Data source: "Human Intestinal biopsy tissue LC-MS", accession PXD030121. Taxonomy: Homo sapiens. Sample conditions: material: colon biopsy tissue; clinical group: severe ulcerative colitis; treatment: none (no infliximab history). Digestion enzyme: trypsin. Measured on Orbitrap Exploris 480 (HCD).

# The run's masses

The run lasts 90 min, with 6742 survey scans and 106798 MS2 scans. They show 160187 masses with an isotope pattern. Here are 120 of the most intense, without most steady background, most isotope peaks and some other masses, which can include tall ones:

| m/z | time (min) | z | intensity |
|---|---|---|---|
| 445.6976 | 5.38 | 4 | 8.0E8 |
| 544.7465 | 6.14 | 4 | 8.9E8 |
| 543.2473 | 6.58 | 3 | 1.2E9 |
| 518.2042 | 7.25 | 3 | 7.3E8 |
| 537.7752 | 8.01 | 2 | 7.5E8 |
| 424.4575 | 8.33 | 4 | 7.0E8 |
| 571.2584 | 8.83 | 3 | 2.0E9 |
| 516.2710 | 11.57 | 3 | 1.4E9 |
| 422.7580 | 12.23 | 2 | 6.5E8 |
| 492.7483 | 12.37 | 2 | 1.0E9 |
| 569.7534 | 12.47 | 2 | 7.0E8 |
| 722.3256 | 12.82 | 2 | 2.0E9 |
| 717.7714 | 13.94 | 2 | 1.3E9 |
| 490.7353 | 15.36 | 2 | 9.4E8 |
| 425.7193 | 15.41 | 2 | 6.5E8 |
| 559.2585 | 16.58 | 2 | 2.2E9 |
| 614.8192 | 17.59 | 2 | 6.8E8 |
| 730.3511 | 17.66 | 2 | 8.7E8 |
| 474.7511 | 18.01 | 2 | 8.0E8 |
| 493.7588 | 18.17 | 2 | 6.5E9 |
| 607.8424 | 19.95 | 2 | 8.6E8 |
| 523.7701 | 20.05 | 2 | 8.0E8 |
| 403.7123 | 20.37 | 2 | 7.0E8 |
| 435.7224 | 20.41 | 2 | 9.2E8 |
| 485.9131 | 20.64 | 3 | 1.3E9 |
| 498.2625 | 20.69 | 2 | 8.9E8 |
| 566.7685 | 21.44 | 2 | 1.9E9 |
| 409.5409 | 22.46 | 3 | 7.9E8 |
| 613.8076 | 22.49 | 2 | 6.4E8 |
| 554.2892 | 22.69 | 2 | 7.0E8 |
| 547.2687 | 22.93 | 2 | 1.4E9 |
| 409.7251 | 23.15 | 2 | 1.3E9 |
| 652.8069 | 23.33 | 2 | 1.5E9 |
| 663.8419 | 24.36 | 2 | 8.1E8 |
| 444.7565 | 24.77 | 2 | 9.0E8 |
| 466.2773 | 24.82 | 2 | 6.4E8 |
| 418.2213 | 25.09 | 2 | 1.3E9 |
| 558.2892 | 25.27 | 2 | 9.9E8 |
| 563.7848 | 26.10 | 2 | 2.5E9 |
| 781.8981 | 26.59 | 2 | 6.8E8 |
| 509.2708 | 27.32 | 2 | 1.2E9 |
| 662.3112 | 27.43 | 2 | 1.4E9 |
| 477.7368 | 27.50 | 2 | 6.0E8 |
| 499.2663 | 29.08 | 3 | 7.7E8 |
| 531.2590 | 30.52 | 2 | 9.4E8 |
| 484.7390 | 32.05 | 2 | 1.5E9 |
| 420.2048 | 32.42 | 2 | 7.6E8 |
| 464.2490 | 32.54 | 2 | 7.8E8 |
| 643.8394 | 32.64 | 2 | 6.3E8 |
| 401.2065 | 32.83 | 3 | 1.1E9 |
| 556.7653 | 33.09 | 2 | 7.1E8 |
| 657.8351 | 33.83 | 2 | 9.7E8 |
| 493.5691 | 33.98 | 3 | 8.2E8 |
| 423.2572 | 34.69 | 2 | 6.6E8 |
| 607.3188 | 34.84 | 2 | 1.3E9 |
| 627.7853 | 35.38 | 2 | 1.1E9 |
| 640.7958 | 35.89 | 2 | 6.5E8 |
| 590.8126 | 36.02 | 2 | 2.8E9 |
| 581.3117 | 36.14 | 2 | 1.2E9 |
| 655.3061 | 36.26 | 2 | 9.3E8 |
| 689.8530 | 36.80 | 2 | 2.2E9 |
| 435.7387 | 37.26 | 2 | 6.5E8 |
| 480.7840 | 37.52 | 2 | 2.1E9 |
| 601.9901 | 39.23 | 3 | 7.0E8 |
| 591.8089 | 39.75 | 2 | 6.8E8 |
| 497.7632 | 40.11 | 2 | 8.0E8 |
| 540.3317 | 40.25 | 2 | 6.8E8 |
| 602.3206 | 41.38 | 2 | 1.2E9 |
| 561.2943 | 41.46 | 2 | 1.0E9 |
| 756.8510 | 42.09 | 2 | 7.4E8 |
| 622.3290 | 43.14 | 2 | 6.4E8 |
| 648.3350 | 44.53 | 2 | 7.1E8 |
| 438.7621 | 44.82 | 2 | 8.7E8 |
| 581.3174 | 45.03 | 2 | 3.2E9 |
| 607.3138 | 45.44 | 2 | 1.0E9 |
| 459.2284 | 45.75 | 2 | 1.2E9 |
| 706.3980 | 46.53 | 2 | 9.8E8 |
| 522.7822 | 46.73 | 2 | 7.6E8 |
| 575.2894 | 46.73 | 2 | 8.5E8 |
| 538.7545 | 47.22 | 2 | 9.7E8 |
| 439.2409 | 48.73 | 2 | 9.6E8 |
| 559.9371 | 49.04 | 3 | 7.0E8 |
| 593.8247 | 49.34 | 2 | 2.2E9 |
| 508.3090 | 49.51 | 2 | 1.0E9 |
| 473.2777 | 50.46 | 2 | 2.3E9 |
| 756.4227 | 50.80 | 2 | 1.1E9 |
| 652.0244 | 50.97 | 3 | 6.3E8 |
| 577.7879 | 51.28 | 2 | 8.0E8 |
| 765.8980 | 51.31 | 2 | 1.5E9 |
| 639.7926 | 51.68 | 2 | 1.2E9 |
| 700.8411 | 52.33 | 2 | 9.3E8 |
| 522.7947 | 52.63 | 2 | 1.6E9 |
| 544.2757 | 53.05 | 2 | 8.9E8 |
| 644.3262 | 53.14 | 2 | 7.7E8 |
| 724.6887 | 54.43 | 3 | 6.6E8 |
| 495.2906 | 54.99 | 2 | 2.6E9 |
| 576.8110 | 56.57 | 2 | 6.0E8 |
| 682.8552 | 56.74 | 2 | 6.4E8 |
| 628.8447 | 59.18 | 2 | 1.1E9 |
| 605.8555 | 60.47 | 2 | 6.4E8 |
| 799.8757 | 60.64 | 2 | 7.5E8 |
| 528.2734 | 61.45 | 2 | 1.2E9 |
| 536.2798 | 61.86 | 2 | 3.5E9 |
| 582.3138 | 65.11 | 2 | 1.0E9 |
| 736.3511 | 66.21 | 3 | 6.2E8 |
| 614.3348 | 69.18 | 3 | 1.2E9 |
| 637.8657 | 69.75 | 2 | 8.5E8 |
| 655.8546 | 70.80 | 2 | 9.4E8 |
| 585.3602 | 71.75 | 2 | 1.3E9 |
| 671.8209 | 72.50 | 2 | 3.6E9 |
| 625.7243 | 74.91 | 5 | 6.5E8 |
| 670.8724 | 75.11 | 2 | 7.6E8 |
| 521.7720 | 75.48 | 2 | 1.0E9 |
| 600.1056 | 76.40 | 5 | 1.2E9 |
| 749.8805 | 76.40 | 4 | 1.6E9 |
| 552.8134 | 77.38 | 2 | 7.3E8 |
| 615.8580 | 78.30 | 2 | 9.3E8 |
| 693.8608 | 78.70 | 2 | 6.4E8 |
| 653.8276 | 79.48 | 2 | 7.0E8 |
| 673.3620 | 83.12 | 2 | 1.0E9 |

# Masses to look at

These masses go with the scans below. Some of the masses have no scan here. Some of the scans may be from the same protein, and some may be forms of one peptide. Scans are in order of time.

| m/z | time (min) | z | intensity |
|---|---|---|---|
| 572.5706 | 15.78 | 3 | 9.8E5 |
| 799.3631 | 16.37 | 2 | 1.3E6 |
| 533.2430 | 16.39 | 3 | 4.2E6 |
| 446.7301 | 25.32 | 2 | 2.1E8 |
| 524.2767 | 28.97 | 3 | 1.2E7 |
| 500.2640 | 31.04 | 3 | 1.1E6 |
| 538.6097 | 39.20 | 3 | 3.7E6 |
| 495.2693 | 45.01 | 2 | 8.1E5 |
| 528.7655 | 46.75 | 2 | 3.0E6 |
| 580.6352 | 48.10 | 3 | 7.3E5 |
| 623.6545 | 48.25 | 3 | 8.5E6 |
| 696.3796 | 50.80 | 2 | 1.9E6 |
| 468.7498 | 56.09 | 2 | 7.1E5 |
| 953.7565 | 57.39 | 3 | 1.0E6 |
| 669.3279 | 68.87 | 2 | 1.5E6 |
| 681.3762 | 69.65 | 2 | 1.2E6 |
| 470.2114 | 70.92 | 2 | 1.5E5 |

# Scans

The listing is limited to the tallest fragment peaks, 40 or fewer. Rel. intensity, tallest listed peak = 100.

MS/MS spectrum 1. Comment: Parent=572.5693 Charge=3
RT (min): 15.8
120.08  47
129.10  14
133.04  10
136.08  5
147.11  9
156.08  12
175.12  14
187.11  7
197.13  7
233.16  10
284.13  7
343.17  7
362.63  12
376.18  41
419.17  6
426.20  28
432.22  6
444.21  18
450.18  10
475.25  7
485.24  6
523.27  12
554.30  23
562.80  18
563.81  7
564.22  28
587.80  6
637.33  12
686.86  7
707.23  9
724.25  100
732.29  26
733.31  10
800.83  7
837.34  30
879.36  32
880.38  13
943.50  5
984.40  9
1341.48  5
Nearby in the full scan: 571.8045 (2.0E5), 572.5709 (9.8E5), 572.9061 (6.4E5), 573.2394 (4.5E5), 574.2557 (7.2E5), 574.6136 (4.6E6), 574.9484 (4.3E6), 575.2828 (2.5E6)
Proposed sequence: NKEC(+57.02)EAFIC(+57.02)NC(+57.02)DR, confident, 98%
Source protein: Phospholipase A2 (PLA2G1B, P04054)
What each peak is:
mz,ion
120.08,imm. F
133.04,imm. C(cam)
175.12,y1+
362.63,y5++
419.17,y6++
450.18,y3+
564.22,y4+
707.23,y5-NH3+
724.25,y5+
732.29,b6+
837.34,y6+
879.36,b7+
984.40,y7+

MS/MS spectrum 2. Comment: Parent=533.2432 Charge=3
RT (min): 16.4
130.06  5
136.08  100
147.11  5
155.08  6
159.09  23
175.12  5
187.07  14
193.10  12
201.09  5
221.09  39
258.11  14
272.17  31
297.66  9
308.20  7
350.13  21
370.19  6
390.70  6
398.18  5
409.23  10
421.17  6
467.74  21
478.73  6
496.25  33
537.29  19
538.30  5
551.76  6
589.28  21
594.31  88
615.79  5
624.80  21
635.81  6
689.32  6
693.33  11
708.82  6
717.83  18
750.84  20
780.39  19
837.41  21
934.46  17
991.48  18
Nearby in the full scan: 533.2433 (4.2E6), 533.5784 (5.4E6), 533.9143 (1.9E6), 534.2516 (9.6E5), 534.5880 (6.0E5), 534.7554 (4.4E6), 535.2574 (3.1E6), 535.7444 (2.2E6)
Proposed sequence: YGEAGEGPGWGGAHPR, confident, 99%
Source protein: Valine--tRNA ligase (VARS1, P26640)
What each peak is:
mz,ion
136.08,imm. Y
155.08,int. GP
159.09,imm. W
175.12,y1+
187.07,int. GE
193.10,a2+
201.09,int. EA
221.09,b2+
258.11,int. GEA
272.17,y2+
297.66,y6++
350.13,b3+
390.70,y7++
409.23,y3+
421.17,b4+
467.74,y9++
496.25,y10++
537.29,y5+
551.76,y11-H2O++
589.28,y12++
594.31,y6+
615.79,y13-H2O++
624.80,y13++
689.32,y14++
708.82,y15-H2O++
717.83,y15++
780.39,y7+
837.41,y8+
934.46,y9+
991.48,y10+

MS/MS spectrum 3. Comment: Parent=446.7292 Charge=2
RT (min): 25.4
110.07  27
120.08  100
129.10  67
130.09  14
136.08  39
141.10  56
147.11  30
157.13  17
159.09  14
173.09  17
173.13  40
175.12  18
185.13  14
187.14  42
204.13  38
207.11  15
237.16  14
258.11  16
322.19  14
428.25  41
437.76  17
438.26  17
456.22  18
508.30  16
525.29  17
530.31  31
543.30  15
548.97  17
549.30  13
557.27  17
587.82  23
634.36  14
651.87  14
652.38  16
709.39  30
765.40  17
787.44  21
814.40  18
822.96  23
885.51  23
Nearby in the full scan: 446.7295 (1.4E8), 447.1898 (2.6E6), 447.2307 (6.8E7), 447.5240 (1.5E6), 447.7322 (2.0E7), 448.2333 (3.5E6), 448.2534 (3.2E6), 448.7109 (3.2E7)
Proposed sequence: unidentified

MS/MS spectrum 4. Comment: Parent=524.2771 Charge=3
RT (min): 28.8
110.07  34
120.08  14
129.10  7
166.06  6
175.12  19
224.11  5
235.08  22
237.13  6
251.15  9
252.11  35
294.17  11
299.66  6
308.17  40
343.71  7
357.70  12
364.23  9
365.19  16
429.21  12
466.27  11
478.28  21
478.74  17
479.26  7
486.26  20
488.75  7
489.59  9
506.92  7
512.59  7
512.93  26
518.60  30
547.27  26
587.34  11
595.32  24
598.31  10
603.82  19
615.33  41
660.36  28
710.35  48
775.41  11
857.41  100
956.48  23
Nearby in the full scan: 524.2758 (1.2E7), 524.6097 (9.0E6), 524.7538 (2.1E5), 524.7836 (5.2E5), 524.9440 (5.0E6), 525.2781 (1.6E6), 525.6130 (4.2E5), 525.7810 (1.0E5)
Proposed sequence: NHLLHVFDEYKR, confident, 99%
Source protein: Annexin A4 (ANXA4, P09525)
What each peak is:
mz,ion
110.07,imm. H
120.08,imm. F
175.12,y1+
224.11,a2+
235.08,b2-NH3+
237.13,int. HV
251.15,int. HL
252.11,b2+
299.66,b5-NH3++
308.17,b5++
357.70,b6++
364.23,int. HLL
365.19,b3+
429.21,y6++
466.27,y3+
478.28,b4+
478.74,y7++
486.26,y11+++
488.75,b8++
518.60,prec-NH3+++
547.27,y8++
587.34,a5+
595.32,y4+
598.31,b5-NH3+
603.82,y9++
615.33,b5+
660.36,y10++
710.35,y5+
857.41,y6+
956.48,y7+

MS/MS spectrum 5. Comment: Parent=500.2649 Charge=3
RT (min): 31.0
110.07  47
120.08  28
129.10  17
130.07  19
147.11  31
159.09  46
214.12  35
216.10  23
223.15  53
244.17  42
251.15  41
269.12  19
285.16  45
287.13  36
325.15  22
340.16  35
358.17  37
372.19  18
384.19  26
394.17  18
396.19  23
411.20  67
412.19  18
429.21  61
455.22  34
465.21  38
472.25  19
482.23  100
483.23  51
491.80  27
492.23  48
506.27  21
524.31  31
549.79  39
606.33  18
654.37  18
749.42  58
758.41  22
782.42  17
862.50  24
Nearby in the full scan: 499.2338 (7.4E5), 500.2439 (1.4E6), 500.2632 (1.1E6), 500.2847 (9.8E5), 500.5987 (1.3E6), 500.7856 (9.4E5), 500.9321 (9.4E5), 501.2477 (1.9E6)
Proposed sequence: WTLSSAAQTHQLR, probable, 90%
Source protein: GEM-interacting protein (GMIP, Q9P107)
What each peak is:
mz,ion
110.07,imm. H
159.09,imm. W
506.27,y9++
549.79,y10++
606.33,y11++
654.37,y5+
782.42,y6+

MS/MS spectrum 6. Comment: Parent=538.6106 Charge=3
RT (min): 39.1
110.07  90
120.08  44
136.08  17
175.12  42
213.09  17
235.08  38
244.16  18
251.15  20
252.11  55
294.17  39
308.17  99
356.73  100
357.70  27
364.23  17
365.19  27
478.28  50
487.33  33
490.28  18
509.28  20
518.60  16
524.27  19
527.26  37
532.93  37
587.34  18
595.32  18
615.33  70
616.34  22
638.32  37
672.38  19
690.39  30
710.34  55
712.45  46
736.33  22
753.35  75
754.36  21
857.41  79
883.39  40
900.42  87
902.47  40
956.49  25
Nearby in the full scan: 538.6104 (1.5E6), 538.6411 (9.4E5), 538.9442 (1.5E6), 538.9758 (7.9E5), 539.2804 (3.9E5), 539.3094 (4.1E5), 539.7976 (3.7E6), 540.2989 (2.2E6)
Relative to scan 4, this peptide measures about 43.00 Da heavier. The peaks in common include scan 4's b2+, b3+, b4+, b5+, b5++, b6++ and y1+. Moved by the same mass: that scan's y3+ to 509.28, y4+ to 638.32, y5+ to 753.35, y6+ to 900.42.
Proposed sequence: NHLLHVFDEYK(+43.01)R, probable, 90%
Source protein: Annexin A4 (ANXA4, P09525)
What each peak is:
mz,ion
110.07,imm. H
120.08,imm. F
136.08,imm. Y
175.12,y1+
235.08,b2-NH3+
251.15,int. HL
252.11,b2+
308.17,b5++
357.70,b6++
364.23,int. HLL
365.19,b3+
478.28,b4+
509.28,y3+
532.93,prec-NH3+++
587.34,a5+
615.33,b5+
638.32,y4+
736.33,y5-NH3+
753.35,y5+
883.39,y6-NH3+
900.42,y6+

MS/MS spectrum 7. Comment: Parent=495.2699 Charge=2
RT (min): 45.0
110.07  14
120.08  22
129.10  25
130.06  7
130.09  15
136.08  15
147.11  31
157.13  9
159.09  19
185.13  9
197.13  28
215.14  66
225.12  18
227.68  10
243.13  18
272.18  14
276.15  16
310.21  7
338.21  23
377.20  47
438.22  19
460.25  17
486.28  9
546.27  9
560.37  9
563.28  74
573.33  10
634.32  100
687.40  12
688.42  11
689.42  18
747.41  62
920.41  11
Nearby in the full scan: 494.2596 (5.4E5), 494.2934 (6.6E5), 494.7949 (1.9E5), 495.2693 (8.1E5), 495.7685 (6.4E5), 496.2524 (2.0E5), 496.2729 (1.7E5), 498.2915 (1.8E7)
Proposed sequence: ELLAWTEK, confident, 99%
Source protein: GEM-interacting protein (GMIP, Q9P107)
What each peak is:
mz,ion
129.10,y1-H2O+
130.09,y1-NH3+
147.11,y1+
157.13,int. LA-CO
159.09,imm. W
185.13,int. LA
215.14,a2+
225.12,b2-H2O+
243.13,b2+
276.15,y2+
338.21,b3-H2O+
377.20,y3+
563.28,y4+
634.32,y5+
747.41,y6+

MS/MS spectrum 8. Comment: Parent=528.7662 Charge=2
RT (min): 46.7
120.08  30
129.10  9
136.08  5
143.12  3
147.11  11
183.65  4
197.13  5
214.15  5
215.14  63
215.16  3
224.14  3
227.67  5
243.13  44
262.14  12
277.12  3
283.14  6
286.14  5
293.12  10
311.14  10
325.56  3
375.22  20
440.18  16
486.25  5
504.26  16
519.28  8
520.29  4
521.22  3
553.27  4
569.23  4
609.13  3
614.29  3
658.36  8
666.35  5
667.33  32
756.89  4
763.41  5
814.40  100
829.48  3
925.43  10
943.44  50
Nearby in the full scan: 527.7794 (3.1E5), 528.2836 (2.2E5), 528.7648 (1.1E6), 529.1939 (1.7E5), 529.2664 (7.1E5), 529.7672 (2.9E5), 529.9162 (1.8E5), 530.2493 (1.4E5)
Proposed sequence: IEFYELDK, confident, 99%
Source protein: Phosphomannomutase 2 (PMM2, O15305)
What each peak is:
mz,ion
120.08,imm. F
129.10,y1-H2O+
136.08,imm. Y
147.11,y1+
215.14,a2+
243.13,b2+
262.14,y2+
277.12,int. EF
283.14,int. FY-CO
293.12,int. YE
311.14,int. FY
375.22,y3+
440.18,int. EFY
486.25,y4-H2O+
504.26,y4+
521.22,int. YELD
553.27,b4+
569.23,int. EFYE
667.33,y5+
814.40,y6+
925.43,y7-H2O+
943.44,y7+

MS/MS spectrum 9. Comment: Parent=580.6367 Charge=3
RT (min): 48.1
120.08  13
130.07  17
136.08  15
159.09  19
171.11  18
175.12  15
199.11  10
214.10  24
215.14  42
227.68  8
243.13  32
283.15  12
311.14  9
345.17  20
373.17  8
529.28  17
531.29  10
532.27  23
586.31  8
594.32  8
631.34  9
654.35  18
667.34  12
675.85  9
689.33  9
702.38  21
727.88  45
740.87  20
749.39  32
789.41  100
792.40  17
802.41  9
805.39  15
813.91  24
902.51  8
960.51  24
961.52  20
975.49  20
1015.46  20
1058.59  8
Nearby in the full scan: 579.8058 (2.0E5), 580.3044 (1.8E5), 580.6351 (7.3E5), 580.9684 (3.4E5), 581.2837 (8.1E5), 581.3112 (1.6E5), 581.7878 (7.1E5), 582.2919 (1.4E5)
Proposed sequence: IEFYELDKK(+43.01)ENIR, likely, 80% or something unlisted, unlikely, 20%
Source protein: Phosphomannomutase 2 (PMM2, O15305), if the peptide is right
What each peak is:
mz,ion
120.08,imm. F
136.08,imm. Y
175.12,y1+
215.14,a2+
243.13,b2+
531.29,y4+
594.32,y9++
667.34,y10-NH3++
675.85,y10++
702.38,y5+
740.87,y11-NH3++
749.39,y11++
805.39,y12-NH3++
813.91,y12++
1058.59,y8+

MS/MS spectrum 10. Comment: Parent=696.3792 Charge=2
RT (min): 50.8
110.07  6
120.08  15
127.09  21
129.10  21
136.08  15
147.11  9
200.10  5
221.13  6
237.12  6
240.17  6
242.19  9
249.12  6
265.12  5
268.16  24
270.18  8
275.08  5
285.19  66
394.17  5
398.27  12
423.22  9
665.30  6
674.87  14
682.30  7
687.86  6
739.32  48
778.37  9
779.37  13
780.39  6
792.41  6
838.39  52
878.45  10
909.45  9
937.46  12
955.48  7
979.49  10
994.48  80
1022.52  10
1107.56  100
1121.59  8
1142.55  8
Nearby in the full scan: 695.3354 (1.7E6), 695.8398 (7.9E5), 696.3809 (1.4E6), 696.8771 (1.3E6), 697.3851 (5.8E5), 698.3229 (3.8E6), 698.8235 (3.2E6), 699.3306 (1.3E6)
Proposed sequence: IK(+43.01)IGVVGGSDFEK, probable, 90%
Source protein: Phosphomannomutase 2 (PMM2, O15305)
What each peak is:
mz,ion
120.08,imm. F
129.10,y1-H2O+
147.11,y1+
268.16,b2-NH3+
270.18,int. IGV
285.19,b2+
398.27,b3+
423.22,y3+
682.30,y6+
687.86,prec-NH3++
739.32,y7+
838.39,y8+
937.46,y9+
994.48,y10+
1107.56,y11+

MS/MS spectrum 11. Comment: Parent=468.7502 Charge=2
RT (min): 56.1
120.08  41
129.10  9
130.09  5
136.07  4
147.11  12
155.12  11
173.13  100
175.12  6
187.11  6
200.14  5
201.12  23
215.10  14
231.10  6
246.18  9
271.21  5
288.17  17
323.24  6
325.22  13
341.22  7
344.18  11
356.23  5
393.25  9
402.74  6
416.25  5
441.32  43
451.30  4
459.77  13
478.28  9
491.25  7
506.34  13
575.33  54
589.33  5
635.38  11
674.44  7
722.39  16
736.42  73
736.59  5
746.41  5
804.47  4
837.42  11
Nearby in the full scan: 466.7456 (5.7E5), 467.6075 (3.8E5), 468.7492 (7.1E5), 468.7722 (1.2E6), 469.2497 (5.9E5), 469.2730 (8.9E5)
Proposed sequence: VDFPGFVR, confident, 99%
Source protein: Calcineurin B homologous protein 2 (CHP2, O43745)
What each peak is:
mz,ion
120.08,imm. F
175.12,y1+
187.11,a2+
215.10,b2+
288.17,y5++
478.28,y4+
575.33,y5+
722.39,y6+
837.42,y7+
Likely co-fragmented peptide: SLTELFVK (2+, m/z 468.77): y1+ 147.11, b2+ 201.12, y2+ 246.18, y3+ 393.25, y4+ 506.34, y5+ 635.38, y6+ 736.42

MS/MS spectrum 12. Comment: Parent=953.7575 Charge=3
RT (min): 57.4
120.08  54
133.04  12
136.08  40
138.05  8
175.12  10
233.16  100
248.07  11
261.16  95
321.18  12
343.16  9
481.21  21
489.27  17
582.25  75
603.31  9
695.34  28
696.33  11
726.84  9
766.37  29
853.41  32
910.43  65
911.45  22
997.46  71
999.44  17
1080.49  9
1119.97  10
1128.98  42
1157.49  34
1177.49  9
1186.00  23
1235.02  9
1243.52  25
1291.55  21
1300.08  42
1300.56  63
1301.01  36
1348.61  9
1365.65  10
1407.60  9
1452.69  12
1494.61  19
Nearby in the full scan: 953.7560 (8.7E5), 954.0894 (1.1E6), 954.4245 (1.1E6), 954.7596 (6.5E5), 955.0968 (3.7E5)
Proposed sequence: FLLDNPYTHTYSYSC(+57.02)SGSAITC(+57.02)SSK, confident, 99%
Source protein: Phospholipase A2 (PLA2G1B, P04054)
What each peak is:
mz,ion
120.08,imm. F
133.04,imm. C(cam)
136.08,imm. Y
233.16,a2+
248.07,int. SC(+57.02)
261.16,b2+
321.18,y3+
343.16,int. LDN
481.21,y4+
489.27,b4+
582.25,y5+
603.31,b5+
695.34,y6+
726.84,b12++
766.37,y7+
853.41,y8+
910.43,y9+
997.46,y10+
1119.97,y20-H2O++
1128.98,y20++
1157.49,y11+
1177.49,y21-NH3++
1186.00,y21++
1235.02,y22-NH3++
1243.52,y22++
1291.55,y23-NH3++
1300.08,y23++
1348.61,b11-NH3+
1365.65,b11+
1407.60,y13+
1452.69,b12+
1494.61,y14+

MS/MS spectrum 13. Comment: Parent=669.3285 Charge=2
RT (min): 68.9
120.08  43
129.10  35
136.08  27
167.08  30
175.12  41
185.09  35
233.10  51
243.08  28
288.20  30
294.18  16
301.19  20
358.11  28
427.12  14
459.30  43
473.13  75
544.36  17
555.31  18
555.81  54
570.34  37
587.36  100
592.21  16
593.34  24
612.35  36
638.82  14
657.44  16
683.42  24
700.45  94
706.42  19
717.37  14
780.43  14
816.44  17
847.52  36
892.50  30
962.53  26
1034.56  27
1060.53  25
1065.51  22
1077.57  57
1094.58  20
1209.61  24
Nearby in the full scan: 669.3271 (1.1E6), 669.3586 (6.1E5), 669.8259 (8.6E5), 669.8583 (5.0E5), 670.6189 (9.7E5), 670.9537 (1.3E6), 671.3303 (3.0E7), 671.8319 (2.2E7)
Proposed sequence: EMDDFLQK(+43.01)LR, probable, 90%
Source protein: Phosphomannomutase 2 (PMM2, O15305)
What each peak is:
mz,ion
120.08,imm. F
175.12,y1+
233.10,a2+
243.08,b2-H2O+
288.20,y2+
358.11,b3-H2O+
459.30,y3+
473.13,b4-H2O+
570.34,y4-NH3+
587.36,y4+
683.42,y5-NH3+
700.45,y5+
847.52,y6+
962.53,y7+
1060.53,y8-NH3+
1077.57,y8+

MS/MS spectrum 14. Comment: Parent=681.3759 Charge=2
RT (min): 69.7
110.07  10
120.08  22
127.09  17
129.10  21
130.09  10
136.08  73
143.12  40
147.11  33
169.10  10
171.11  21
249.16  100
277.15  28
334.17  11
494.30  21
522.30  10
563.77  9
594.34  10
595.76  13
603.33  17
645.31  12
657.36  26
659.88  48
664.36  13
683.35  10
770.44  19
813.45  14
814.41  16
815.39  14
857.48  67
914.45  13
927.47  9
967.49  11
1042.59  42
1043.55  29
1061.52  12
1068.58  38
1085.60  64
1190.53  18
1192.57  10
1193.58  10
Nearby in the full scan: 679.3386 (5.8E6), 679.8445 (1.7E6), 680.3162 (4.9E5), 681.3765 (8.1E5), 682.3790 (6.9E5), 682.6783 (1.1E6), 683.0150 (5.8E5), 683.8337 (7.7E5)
Proposed sequence: LYGK(+43.01)SLYSFIK, probable, 90%
Source protein: Annexin A4 (ANXA4, P09525)
What each peak is:
mz,ion
120.08,imm. F
129.10,y1-H2O+
130.09,y1-NH3+
136.08,imm. Y
147.11,y1+
249.16,a2+
277.15,b2+
334.17,b3+
494.30,y4+
657.36,y5+
770.44,y6+
857.48,y7+
1068.58,y9-NH3+
1085.60,y9+

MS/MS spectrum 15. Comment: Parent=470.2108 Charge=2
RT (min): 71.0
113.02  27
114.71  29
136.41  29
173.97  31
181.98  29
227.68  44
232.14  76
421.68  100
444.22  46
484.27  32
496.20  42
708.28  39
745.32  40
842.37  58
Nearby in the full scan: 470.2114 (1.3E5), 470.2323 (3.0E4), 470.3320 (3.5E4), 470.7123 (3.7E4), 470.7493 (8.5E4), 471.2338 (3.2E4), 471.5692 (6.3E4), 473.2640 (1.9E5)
Proposed sequence: PPGEDPDGR, confident, 99%
Source protein: Valine--tRNA ligase (VARS1, P26640)
What each peak is:
mz,ion
232.14,y2+
421.68,y8++
444.22,y4+
496.20,b5+
708.28,b7+
745.32,y7+
842.37,y8+

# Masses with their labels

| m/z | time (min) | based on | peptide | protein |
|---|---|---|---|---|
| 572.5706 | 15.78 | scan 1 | NKEC(+57.02)EAFIC(+57.02)NC(+57.02)DR | PLA2G1B |
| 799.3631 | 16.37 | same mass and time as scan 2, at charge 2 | YGEAGEGPGWGGAHPR | VARS1 |
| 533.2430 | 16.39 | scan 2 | YGEAGEGPGWGGAHPR | VARS1 |
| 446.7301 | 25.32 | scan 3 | unlabelled | - |
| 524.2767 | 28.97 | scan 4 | NHLLHVFDEYKR | ANXA4 |
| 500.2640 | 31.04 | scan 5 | WTLSSAAQTHQLR | GMIP |
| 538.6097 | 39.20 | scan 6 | NHLLHVFDEYK(+43.01)R | ANXA4 |
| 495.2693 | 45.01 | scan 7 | ELLAWTEK | GMIP |
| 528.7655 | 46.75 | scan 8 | IEFYELDK | PMM2 |
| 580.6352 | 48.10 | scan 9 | IEFYELDKK(+43.01)ENIR (uncertain) | PMM2, if the peptide is right |
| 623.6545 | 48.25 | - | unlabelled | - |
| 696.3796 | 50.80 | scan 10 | IK(+43.01)IGVVGGSDFEK | PMM2 |
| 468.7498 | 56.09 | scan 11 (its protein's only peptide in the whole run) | VDFPGFVR | CHP2 (rests on one peptide) |
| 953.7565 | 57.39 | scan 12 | FLLDNPYTHTYSYSC(+57.02)SGSAITC(+57.02)SSK | PLA2G1B |
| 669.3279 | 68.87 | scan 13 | EMDDFLQK(+43.01)LR | PMM2 |
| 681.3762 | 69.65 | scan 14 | LYGK(+43.01)SLYSFIK | ANXA4 |
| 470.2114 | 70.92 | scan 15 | PPGEDPDGR | VARS1 |

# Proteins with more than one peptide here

- Scans 1 and 12: 2 peptides of Phospholipase A2 (PLA2G1B, P04054). These scans cover residues 85-122 of its 148 residues.
- Scans 2 and 15: 2 peptides of Valine--tRNA ligase (VARS1, P26640). These scans cover residues 24-39 and 744-752 of its 1264 residues.
- Scans 4, 6 and 14: 2 peptides of Annexin A4 (ANXA4, P09525). These scans cover residues 203-214 and 290-300 of its 319 residues.
- Scans 5 and 7: 2 peptides of GEM-interacting protein (GMIP, Q9P107). These scans cover residues 110-117 and 485-497 of its 970 residues.
- Scans 8, 10 and 13: 3 peptides of Phosphomannomutase 2 (PMM2, O15305). These scans cover residues 27-36, 39-51 and 142-149 of its 246 residues. Scan 9 may belong here too.